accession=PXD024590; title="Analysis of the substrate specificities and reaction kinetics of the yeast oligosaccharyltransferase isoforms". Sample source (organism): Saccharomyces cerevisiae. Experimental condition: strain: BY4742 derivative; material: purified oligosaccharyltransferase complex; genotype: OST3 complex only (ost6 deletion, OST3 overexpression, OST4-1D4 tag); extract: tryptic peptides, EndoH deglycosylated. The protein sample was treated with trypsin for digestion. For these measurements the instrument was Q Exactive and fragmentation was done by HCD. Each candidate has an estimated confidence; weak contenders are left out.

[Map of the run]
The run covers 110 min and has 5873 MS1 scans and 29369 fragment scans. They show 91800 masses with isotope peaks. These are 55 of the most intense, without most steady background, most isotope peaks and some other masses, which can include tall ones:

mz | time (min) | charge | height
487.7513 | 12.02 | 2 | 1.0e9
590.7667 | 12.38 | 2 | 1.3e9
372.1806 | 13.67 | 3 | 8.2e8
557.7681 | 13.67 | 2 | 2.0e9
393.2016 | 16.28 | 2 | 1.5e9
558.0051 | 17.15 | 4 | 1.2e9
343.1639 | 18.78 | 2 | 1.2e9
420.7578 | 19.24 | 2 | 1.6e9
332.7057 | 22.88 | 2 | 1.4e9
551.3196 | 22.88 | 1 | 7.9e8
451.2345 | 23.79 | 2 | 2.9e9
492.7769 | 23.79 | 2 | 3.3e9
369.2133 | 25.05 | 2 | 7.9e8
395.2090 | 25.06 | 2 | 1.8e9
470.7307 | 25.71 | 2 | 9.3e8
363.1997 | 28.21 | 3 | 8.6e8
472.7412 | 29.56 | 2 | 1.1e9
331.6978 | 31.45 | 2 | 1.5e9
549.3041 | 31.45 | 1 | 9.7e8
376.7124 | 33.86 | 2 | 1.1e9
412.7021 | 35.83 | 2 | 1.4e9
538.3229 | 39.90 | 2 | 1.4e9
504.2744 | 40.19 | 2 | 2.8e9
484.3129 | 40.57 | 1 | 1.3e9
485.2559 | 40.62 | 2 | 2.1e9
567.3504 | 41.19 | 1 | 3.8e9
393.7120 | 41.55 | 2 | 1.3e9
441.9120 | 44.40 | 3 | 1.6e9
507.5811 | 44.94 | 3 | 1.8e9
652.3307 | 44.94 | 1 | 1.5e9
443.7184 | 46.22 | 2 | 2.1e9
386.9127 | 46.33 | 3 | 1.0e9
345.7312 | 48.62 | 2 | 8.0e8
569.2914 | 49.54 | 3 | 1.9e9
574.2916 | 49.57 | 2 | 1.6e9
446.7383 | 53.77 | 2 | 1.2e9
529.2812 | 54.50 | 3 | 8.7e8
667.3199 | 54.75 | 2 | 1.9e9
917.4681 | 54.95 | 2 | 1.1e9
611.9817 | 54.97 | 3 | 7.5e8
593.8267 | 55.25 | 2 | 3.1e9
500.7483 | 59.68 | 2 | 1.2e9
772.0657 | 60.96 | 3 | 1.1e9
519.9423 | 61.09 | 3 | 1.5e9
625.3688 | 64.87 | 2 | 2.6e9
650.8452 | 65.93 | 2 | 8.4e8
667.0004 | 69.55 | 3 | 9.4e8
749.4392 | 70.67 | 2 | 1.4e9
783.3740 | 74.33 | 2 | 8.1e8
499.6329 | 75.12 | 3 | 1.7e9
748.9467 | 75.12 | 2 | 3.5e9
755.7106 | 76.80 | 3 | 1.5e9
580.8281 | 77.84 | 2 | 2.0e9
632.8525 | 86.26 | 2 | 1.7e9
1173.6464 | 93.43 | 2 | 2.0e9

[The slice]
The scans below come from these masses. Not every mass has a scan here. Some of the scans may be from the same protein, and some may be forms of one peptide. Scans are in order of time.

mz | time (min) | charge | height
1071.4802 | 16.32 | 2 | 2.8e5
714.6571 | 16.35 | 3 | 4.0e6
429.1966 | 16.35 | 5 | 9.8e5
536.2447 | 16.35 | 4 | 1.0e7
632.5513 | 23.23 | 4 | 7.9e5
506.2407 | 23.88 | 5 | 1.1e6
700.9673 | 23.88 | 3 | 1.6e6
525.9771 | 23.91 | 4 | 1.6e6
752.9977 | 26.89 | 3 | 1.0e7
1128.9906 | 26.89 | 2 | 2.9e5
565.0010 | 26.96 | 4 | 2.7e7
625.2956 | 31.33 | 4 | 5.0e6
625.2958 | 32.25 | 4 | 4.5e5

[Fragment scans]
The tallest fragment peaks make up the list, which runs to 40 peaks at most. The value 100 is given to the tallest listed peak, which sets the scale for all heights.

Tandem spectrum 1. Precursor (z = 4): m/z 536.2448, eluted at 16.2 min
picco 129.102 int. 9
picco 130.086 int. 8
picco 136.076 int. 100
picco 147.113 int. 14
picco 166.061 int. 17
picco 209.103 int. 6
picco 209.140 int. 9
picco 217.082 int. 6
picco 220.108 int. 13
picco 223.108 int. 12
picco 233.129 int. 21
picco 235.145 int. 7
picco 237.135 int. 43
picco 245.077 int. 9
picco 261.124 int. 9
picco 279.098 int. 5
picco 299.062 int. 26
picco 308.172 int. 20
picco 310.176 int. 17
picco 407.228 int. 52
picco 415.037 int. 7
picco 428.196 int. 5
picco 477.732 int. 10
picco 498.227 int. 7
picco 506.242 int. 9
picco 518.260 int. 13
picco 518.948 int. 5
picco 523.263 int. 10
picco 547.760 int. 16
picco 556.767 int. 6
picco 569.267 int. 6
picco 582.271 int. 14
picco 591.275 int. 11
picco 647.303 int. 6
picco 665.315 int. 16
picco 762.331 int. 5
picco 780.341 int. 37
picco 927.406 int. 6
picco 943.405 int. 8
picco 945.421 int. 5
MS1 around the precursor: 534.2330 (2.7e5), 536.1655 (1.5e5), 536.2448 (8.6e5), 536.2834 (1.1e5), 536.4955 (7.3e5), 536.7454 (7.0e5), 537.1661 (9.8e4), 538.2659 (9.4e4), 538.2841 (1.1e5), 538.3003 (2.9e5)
Possible identities:
* VHAVHSHADGTSYDEEPYK (0.99)
Labelled peaks:
| m/z | ion |
|---|---|
| 147.113 | y1 +K |
| 310.176 | y2 +Y |
| 407.228 | y3 +P |
| 665.315 | y5 +EE |
| 780.341 | y6 +D |
| 943.405 | y7 +Y |
| 237.135 | b2 +VH |
| 308.172 | b3 +A |
| 477.732 | b9²⁺ |
| 506.242 | b10²⁺ +G |
| 556.767 | b11²⁺ +T |
| 129.102 | y1-H2O |
| 130.086 | y1-NH3 |
| 518.260 | y4-H2O |
| 647.303 | y5-H2O |
| 762.331 | y6-H2O |
| 547.760 | b11-H2O²⁺ |
| 591.275 | b12-H2O²⁺ |
| 209.140 | a2 |
| 209.103 | int. HA |
| 217.082 | int. DE-CO |
| 233.129 | int. PY-CO |
| 245.077 | int. DE |
| 261.124 | int. PY |
| 279.098 | int. YD |
| 136.076 | Y immonium |

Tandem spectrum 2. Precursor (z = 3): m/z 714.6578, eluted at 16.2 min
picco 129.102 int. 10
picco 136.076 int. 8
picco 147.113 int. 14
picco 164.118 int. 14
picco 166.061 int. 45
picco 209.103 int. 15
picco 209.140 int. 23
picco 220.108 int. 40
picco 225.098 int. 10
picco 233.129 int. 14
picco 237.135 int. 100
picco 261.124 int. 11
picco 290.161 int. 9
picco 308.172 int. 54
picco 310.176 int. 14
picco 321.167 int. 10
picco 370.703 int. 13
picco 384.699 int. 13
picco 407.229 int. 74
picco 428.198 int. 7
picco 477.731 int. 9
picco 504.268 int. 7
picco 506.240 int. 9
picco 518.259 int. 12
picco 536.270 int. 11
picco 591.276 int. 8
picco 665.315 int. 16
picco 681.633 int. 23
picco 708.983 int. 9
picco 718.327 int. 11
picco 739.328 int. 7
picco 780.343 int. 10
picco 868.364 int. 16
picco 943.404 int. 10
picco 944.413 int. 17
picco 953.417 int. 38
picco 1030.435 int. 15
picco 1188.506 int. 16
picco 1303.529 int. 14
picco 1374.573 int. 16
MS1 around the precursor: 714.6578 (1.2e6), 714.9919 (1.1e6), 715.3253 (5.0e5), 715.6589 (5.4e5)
Same neutral mass as scan 1, at another charge and at about the same time. Recurring here: that scan's b9²⁺, b10²⁺, y1, y2, y3, y5, y6 and y7.
Possible identities:
* VHAVHSHADGTSYDEEPYK (0.99)
Labelled peaks:
| m/z | ion |
|---|---|
| 147.113 | y1 +K |
| 310.176 | y2 +Y |
| 407.229 | y3 +P |
| 536.270 | y4 +E |
| 665.315 | y5 +E |
| 780.343 | y6 +D |
| 943.404 | y7 +Y |
| 1030.435 | y8 +S |
| 1188.506 | y10 +GT |
| 1303.529 | y11 +D |
| 1374.573 | y12 +A |
| 953.417 | y17²⁺ |
| 681.633 | y18³⁺ +H |
| 237.135 | b2 +VH |
| 308.172 | b3 +A |
| 384.699 | b7²⁺ |
| 477.731 | b9²⁺ +AD |
| 506.240 | b10²⁺ +G |
| 739.328 | b14²⁺ |
| 868.364 | b16²⁺ +EE |
| 129.102 | y1-H2O |
| 518.259 | y4-H2O |
| 944.413 | y17-H2O²⁺ |
| 290.161 | b3-H2O |
| 591.276 | b12-H2O²⁺ |
| 209.140 | a2 |
| 708.983 | prec-NH3³⁺ |
| 209.103 | int. HA |
| 225.098 | int. HS |
| 233.129 | int. PY-CO |
| 261.124 | int. PY |
| 136.076 | Y immonium |

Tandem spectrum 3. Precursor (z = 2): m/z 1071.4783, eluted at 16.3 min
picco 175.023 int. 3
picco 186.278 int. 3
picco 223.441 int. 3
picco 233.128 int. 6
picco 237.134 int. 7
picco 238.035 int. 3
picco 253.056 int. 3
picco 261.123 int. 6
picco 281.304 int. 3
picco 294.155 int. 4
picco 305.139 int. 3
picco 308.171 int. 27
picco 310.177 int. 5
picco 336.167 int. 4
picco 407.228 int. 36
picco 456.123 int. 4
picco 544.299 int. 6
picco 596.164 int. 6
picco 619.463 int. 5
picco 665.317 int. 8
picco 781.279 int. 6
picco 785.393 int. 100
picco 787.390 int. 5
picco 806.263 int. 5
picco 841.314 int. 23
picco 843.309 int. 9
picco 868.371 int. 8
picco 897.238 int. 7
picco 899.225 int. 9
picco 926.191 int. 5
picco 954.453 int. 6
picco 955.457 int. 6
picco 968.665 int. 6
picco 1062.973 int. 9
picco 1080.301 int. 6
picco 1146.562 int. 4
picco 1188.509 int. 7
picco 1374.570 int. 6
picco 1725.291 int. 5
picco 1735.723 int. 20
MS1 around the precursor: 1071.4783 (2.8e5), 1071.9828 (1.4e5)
Same neutral mass as scan 1, in a different charge state and at about the same time. Shared peaks include scan 1's b2, b3, y2, y3 and y5.
Possible identities:
* VHAVHSHADGTSYDEEPYK (0.90)
Labelled peaks:
| m/z | ion |
|---|---|
| 310.177 | y2 +YK |
| 407.228 | y3 +P |
| 665.317 | y5 +EE |
| 1188.509 | y10 |
| 1374.570 | y12 +AD |
| 237.134 | b2 +VH |
| 308.171 | b3 +A |
| 544.299 | b5 +VH |
| 954.453 | b9 |
| 1735.723 | b16 |
| 868.371 | b16²⁺ |
| 1062.973 | prec-NH3²⁺ |
| 955.457 | b9 iso1 |

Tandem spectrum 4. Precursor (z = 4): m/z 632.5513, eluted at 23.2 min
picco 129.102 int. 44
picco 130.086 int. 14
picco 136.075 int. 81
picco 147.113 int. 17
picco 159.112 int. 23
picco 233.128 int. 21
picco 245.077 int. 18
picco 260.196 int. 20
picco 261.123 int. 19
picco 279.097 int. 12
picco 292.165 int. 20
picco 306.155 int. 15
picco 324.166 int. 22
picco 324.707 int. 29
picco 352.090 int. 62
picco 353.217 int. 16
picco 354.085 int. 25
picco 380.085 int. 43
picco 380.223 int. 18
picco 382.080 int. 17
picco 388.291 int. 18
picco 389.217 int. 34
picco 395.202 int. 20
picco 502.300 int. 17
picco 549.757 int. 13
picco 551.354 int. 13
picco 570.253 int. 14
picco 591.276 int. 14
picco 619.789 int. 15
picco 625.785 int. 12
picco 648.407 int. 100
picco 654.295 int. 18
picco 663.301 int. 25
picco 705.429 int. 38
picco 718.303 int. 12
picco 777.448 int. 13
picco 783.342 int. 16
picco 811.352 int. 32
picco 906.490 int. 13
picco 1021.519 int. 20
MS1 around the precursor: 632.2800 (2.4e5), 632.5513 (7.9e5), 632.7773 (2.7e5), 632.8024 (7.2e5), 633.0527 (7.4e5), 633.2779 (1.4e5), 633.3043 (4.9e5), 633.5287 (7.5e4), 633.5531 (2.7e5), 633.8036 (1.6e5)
Possible identities:
* SVHAVH(cam)SHADGTSYDEEPYKIK (0.30)
* SVHAVHSH(cam)ADGTSYDEEPYKIK (0.30)
* SVHAVHSHAD(cam)GTSYDEEPYKIK (0.05)
Positional isomers that this scan does not fully resolve.
Labelled peaks (first sequence):
| m/z | ion |
|---|---|
| 147.113 | y1 +K |
| 260.196 | y2 +I |
| 388.291 | y3 +K |
| 551.354 | y4 +Y |
| 648.407 | y5 +P |
| 324.707 | y5²⁺ |
| 777.448 | y6 +E |
| 906.490 | y7 +E |
| 1021.519 | y8 +D |
| 324.166 | b3 +SVH |
| 395.202 | b4 +A |
| 549.757 | b10²⁺ |
| 811.352 | b15²⁺ |
| 129.102 | y1-H2O |
| 130.086 | y1-NH3 |
| 380.223 | y6-H2O²⁺ |
| 306.155 | b3-H2O |
| 619.789 | b12-H2O²⁺ |
| 663.301 | b13-H2O²⁺ |
| 159.112 | a2 |
| 233.128 | int. PY-CO |
| 245.077 | int. DE |
| 261.123 | int. PY |
| 279.097 | int. YD |
| 292.165 | int. YK |
| 389.217 | int. PYK |
| 502.300 | int. PYKI |
| 136.075 | Y immonium |

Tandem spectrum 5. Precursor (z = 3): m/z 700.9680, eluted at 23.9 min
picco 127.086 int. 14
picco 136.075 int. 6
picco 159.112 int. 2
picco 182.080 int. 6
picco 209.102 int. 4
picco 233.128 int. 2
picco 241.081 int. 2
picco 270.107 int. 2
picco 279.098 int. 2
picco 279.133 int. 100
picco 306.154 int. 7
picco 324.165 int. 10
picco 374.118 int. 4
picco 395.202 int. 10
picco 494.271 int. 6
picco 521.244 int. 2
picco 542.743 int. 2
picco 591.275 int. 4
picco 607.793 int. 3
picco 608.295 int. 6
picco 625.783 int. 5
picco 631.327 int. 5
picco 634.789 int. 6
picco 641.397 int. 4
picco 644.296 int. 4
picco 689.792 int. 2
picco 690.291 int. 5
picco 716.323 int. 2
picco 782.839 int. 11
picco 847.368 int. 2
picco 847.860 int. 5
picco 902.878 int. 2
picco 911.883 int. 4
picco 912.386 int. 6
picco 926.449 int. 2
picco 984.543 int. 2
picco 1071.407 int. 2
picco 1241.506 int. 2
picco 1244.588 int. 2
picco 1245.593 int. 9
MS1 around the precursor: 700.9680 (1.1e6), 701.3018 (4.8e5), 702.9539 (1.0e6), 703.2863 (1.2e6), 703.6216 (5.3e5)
Possible identities:
* SVHAVHSHADGTSYDEEPY (0.99)
Labelled peaks:
| m/z | ion |
|---|---|
| 182.080 | y1 +Y |
| 279.133 | y2 +P |
| 324.165 | b3 +SVH |
| 395.202 | b4 +A |
| 494.271 | b5 +V |
| 631.327 | b6 +H |
| 926.449 | b9 +SHA |
| 521.244 | b10²⁺ +D |
| 782.839 | b15²⁺ |
| 847.368 | b16²⁺ +E |
| 911.883 | b17²⁺ +E |
| 306.154 | b3-H2O |
| 591.275 | b12-H2O²⁺ |
| 634.789 | b13-H2O²⁺ |
| 716.323 | b14-H2O²⁺ |
| 902.878 | b17-H2O²⁺ |
| 159.112 | a2 |
| 209.102 | int. HA |
| 279.098 | int. YD |
| 374.118 | int. DEE |
| 136.075 | Y immonium |
| 912.386 | b17²⁺ iso1 |

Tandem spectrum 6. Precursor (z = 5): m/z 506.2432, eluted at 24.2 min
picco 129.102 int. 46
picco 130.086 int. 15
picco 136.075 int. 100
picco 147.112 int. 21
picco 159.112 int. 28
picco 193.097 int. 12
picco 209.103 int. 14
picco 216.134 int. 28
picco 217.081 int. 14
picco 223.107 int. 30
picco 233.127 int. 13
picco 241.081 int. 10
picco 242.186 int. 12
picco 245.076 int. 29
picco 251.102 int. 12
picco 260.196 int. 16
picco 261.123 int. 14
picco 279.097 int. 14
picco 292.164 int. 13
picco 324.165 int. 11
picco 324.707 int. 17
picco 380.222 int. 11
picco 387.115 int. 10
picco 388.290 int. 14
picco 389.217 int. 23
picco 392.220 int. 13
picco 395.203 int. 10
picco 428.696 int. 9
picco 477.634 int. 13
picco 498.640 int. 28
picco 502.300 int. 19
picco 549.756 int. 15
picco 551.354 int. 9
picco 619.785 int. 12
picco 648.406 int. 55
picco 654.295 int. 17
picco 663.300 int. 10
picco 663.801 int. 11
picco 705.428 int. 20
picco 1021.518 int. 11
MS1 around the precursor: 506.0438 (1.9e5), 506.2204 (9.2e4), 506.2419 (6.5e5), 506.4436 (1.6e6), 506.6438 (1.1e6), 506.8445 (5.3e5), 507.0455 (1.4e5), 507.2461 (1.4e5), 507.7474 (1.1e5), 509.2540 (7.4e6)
Possible identities: not identified

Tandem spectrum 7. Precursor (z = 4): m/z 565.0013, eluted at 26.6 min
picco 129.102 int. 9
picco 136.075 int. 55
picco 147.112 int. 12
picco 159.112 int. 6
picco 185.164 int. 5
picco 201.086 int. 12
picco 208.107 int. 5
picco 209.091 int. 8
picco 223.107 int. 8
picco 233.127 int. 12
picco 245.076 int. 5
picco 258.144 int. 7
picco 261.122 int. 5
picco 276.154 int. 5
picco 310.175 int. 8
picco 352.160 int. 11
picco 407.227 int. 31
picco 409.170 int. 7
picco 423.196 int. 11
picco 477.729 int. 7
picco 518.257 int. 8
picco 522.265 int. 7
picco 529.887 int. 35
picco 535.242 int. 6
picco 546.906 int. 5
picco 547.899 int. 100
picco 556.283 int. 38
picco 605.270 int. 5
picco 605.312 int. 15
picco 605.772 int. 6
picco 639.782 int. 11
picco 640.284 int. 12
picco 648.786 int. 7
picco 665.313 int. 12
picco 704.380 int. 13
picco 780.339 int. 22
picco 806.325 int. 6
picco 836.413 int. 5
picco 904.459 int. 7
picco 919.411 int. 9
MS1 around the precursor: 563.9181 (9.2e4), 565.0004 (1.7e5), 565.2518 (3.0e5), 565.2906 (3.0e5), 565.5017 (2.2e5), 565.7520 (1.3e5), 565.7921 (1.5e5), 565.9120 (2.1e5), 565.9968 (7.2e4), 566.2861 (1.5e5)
Against scan 2, the neutral mass is about 115.02 Da heavier. Shared peaks include that scan's y1, y2, y3, y5 and y6. Moved by the same mass, divided by the ion's charge: scan 2's b2 to 352.160 (b3 here), b3 to 423.196 (b4 here), b9²⁺ to 535.242 (b10²⁺ here).
Possible identities:
* (fo)-SVHAVHSHADGTSYDEEPYK (0.75)
* S(fo)VHAVHSHADGTSYDEEPYK (0.15)
Positional isomers that this scan does not fully resolve.
Labelled peaks (first sequence):
| m/z | ion |
|---|---|
| 147.112 | y1 +K |
| 310.175 | y2 +Y |
| 407.227 | y3 +P |
| 665.313 | y5 +EE |
| 780.339 | y6 +D |
| 352.160 | b3 +(fo)-SVH |
| 423.196 | b4 +A |
| 522.265 | b5 +V |
| 477.729 | b9²⁺ |
| 535.242 | b10²⁺ +D |
| 129.102 | y1-H2O |
| 518.257 | y4-H2O |
| 605.270 | b12-H2O²⁺ |
| 648.786 | b13-H2O²⁺ |
| 409.170 | int. GTSY |
| 136.075 | Y immonium |
| 605.772 | b12-H2O²⁺ iso1 |

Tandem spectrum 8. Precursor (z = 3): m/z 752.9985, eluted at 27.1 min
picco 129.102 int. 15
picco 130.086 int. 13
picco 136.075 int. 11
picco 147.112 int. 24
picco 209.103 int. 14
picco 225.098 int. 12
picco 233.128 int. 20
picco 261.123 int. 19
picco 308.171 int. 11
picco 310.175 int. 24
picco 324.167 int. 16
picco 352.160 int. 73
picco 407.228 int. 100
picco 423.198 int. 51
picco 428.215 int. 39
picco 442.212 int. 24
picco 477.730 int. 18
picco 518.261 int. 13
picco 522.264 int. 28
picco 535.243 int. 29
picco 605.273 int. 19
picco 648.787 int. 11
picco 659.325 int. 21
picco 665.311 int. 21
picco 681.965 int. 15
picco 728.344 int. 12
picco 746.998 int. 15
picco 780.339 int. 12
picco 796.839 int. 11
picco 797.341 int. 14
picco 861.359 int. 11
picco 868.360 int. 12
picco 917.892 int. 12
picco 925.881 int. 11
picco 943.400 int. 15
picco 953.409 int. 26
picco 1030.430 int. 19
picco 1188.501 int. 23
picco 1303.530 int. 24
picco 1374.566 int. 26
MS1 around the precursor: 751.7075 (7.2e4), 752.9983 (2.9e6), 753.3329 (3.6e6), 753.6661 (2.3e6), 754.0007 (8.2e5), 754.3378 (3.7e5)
Compared with scan 2, the neutral mass is about 115.02 Da heavier. Shared peaks include that scan's y5, y6, y7, y8, y10, y11, y12 and y17²⁺. Shifted by that mass, divided by the ion's charge: scan 2's b2 to 352.160 (b3 here), b3 to 423.198 (b4 here), b7²⁺ to 442.212 (b8²⁺ here), b9²⁺ to 535.243 (b10²⁺ here), b14²⁺ to 796.839 (b15²⁺ here).
Possible identities:
* (fo)-SVHAVHSHADGTSYDEEPYK (0.85)
Labelled peaks:
| m/z | ion |
|---|---|
| 147.112 | y1 +K |
| 310.175 | y2 +Y |
| 407.228 | y3 +P |
| 665.311 | y5 +EE |
| 780.339 | y6 +D |
| 943.400 | y7 +Y |
| 1030.430 | y8 +S |
| 1188.501 | y10 +GT |
| 1303.530 | y11 +D |
| 1374.566 | y12 +A |
| 868.360 | y15²⁺ +HSH |
| 917.892 | y16²⁺ +V |
| 953.409 | y17²⁺ +A |
| 352.160 | b3 +(fo)-SVH |
| 423.198 | b4 +A |
| 522.264 | b5 +V |
| 659.325 | b6 +H |
| 442.212 | b8²⁺ +SH |
| 477.730 | b9²⁺ +A |
| 535.243 | b10²⁺ +D |
| 796.839 | b15²⁺ |
| 861.359 | b16²⁺ +E |
| 925.881 | b17²⁺ +E |
| 129.102 | y1-H2O |
| 130.086 | y1-NH3 |
| 518.261 | y4-H2O |
| 728.344 | b7-H2O |
| 605.273 | b12-H2O²⁺ |
| 648.787 | b13-H2O²⁺ |
| 324.167 | a3 |
| 746.998 | prec-H2O³⁺ |
| 209.103 | int. HA |
| 225.098 | int. HS |
| 233.128 | int. PY-CO |
| 261.123 | int. PY |
| 308.171 | int. VHA |
| 136.075 | Y immonium |
| 797.341 | b15²⁺ iso1 |

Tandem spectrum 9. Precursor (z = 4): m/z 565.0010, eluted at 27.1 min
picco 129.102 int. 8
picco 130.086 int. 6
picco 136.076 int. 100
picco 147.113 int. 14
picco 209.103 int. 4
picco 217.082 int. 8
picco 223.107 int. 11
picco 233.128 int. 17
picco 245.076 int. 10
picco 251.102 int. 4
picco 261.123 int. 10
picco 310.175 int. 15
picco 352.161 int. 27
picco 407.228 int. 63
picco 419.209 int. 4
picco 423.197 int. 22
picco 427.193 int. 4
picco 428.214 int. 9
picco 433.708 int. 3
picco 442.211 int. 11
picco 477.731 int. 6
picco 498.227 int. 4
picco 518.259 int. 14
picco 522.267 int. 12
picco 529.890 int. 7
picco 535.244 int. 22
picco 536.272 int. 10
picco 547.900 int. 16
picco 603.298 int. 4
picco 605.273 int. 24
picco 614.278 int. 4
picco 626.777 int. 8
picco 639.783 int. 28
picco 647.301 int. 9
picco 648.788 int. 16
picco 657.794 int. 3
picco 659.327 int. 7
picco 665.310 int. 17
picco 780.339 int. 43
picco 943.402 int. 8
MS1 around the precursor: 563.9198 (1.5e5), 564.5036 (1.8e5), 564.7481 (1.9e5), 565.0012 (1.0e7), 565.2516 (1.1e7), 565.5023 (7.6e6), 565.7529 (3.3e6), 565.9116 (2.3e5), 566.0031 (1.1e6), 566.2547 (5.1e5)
Same neutral mass as scan 8, at another charge and at about the same time. The peaks in common include that scan's b9²⁺, b10²⁺, y1, y2, y3, y5, y6 and y7.
Possible identities:
* (fo)-SVHAVHSHADGTSYDEEPYK (0.85)
Labelled peaks:
| m/z | ion |
|---|---|
| 147.113 | y1 +K |
| 310.175 | y2 +Y |
| 407.228 | y3 +P |
| 536.272 | y4 +E |
| 665.310 | y5 +E |
| 780.339 | y6 +D |
| 943.402 | y7 +Y |
| 352.161 | b3 +(fo)-SVH |
| 423.197 | b4 +A |
| 522.267 | b5 +V |
| 659.327 | b6 +H |
| 442.211 | b8²⁺ +SH |
| 477.731 | b9²⁺ +A |
| 535.244 | b10²⁺ +D |
| 614.278 | b12²⁺ +GT |
| 657.794 | b13²⁺ +S |
| 129.102 | y1-H2O |
| 130.086 | y1-NH3 |
| 518.259 | y4-H2O |
| 647.301 | y5-H2O |
| 605.273 | b12-H2O²⁺ |
| 648.788 | b13-H2O²⁺ |
| 209.103 | int. HA |
| 217.082 | int. DE-CO |
| 223.107 | int. SY-CO |
| 233.128 | int. PY-CO |
| 245.076 | int. DE |
| 251.102 | int. SY |
| 261.123 | int. PY |
| 136.076 | Y immonium |

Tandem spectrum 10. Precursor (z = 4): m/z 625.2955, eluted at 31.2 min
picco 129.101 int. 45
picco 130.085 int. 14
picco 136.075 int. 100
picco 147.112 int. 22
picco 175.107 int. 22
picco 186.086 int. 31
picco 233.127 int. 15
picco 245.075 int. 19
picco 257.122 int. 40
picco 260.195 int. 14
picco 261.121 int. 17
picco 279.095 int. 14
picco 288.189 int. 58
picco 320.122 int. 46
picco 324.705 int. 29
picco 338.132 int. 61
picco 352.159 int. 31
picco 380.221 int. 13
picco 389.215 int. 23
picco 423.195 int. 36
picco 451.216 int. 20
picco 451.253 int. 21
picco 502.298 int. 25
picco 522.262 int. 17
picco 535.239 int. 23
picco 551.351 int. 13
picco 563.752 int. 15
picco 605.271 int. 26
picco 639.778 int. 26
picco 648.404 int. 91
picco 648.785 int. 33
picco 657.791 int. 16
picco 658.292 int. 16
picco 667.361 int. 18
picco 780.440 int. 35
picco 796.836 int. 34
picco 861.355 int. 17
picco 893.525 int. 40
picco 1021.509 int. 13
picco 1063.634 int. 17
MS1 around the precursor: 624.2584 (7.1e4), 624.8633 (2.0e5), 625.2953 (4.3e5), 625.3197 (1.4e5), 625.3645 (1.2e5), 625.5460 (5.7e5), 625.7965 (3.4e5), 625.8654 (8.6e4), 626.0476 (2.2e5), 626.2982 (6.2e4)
Compared with scan 9, this peptide measures about 241.18 Da heavier. Shared peaks include scan 9's b3, b4, b5, b10²⁺, b13²⁺ and y1. Shifted by that mass: scan 9's y2 to 551.351 (y4 here), y3 to 648.404 (y5 here), y6 to 1021.509 (y8 here).
Possible identities:
* (fo)-SVHAVHSHADGTSYDEEPYKIK (0.80)
* S(fo)VHAVHSHADGTSYDEEPYKIK (0.05)
Positional isomers that this scan does not fully resolve.
Labelled peaks (first sequence):
| m/z | ion |
|---|---|
| 147.112 | y1 +K |
| 260.195 | y2 +I |
| 551.351 | y4 +YK |
| 648.404 | y5 +P |
| 324.705 | y5²⁺ |
| 1021.509 | y8 +DEE |
| 352.159 | b3 +(fo)-SVH |
| 423.195 | b4 +A |
| 522.262 | b5 +V |
| 535.239 | b10²⁺ |
| 563.752 | b11²⁺ +G |
| 657.791 | b13²⁺ +TS |
| 796.836 | b15²⁺ +YD |
| 861.355 | b16²⁺ +E |
| 129.101 | y1-H2O |
| 130.085 | y1-NH3 |
| 380.221 | y6-H2O²⁺ |
| 605.271 | b12-H2O²⁺ |
| 648.785 | b13-H2O²⁺ |
| 233.127 | int. PY-CO |
| 245.075 | int. DE |
| 261.121 | int. PY |
| 279.095 | int. YD |
| 389.215 | int. PYK |
| 502.298 | int. PYKI |
| 136.075 | Y immonium |
| 658.292 | b13²⁺ iso1 |

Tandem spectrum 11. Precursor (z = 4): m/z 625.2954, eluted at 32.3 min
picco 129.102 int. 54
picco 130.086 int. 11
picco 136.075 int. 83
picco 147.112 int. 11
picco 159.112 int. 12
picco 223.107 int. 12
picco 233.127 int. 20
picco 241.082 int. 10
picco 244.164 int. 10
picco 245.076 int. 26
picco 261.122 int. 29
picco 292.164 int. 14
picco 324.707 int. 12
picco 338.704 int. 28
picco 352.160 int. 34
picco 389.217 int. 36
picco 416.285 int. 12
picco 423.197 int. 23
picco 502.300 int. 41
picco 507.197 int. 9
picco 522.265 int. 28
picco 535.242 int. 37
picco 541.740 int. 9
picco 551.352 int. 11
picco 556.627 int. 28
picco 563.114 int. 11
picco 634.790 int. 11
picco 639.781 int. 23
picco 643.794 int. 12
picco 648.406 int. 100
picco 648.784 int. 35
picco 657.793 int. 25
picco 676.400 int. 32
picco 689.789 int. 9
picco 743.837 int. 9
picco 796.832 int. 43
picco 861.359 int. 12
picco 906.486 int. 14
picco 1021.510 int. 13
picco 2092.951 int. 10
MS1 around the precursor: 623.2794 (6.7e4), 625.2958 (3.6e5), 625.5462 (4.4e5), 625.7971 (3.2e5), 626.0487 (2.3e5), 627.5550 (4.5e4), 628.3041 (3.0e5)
Relative to scan 9, this peptide measures about 241.18 Da heavier. Shared peaks include that scan's b3, b4, b5, b10²⁺, b13²⁺ and y1. Shifted by that mass: scan 9's y2 to 551.352 (y4 here), y3 to 648.406 (y5 here), y5 to 906.486 (y7 here), y6 to 1021.510 (y8 here).
Possible identities:
* (fo)-SVHAVHSHADGTSYDEEPYKIK (0.75)
* S(fo)VHAVHSHADGTSYDEEPYKIK (0.10)
Positional isomers that this scan does not fully resolve.
Labelled peaks (first sequence):
| m/z | ion |
|---|---|
| 147.112 | y1 +K |
| 551.352 | y4 +YKI |
| 648.406 | y5 +P |
| 324.707 | y5²⁺ |
| 906.486 | y7 +EE |
| 1021.510 | y8 +D |
| 352.160 | b3 +(fo)-SVH |
| 423.197 | b4 +A |
| 522.265 | b5 +V |
| 535.242 | b10²⁺ |
| 657.793 | b13²⁺ +GTS |
| 796.832 | b15²⁺ +YD |
| 861.359 | b16²⁺ +E |
| 129.102 | y1-H2O |
| 130.086 | y1-NH3 |
| 648.784 | b13-H2O²⁺ |
| 233.127 | int. PY-CO |
| 245.076 | int. DE |
| 261.122 | int. PY |
| 292.164 | int. YK |
| 389.217 | int. PYK |
| 502.300 | int. PYKI |
| 136.075 | Y immonium |

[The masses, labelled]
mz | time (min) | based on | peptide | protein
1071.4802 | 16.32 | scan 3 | VHAVHSHADGTSYDEEPYK | WBP1
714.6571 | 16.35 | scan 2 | VHAVHSHADGTSYDEEPYK | WBP1
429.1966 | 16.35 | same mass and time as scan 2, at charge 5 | VHAVHSHADGTSYDEEPYK | WBP1
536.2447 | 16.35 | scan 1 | VHAVHSHADGTSYDEEPYK | WBP1
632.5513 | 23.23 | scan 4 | SVHAVH(cam)SHADGTSYDEEPYKIK (only a guess) | WBP1, if the peptide is right
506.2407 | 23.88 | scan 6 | unassigned | -
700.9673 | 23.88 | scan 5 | SVHAVHSHADGTSYDEEPY | WBP1
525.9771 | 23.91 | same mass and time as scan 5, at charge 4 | SVHAVHSHADGTSYDEEPY | WBP1
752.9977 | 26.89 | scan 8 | (fo)-SVHAVHSHADGTSYDEEPYK | WBP1
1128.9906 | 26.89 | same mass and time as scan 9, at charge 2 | (fo)-SVHAVHSHADGTSYDEEPYK | WBP1
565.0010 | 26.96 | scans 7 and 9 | (fo)-SVHAVHSHADGTSYDEEPYK | WBP1
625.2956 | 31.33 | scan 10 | (fo)-SVHAVHSHADGTSYDEEPYKIK (site uncertain) | WBP1
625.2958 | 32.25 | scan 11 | (fo)-SVHAVHSHADGTSYDEEPYKIK (site uncertain) | WBP1

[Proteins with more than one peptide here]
- Scans 1, 2, 3, 5, 7, 8, 9, 10 and 11: 4 peptides of Dolichyl-diphosphooligosaccharide--protein glycosyltransferase subunit WBP1 (WBP1, P33767). These scans cover residues 266-287 of its 430 residues. Scan 4 may belong here too.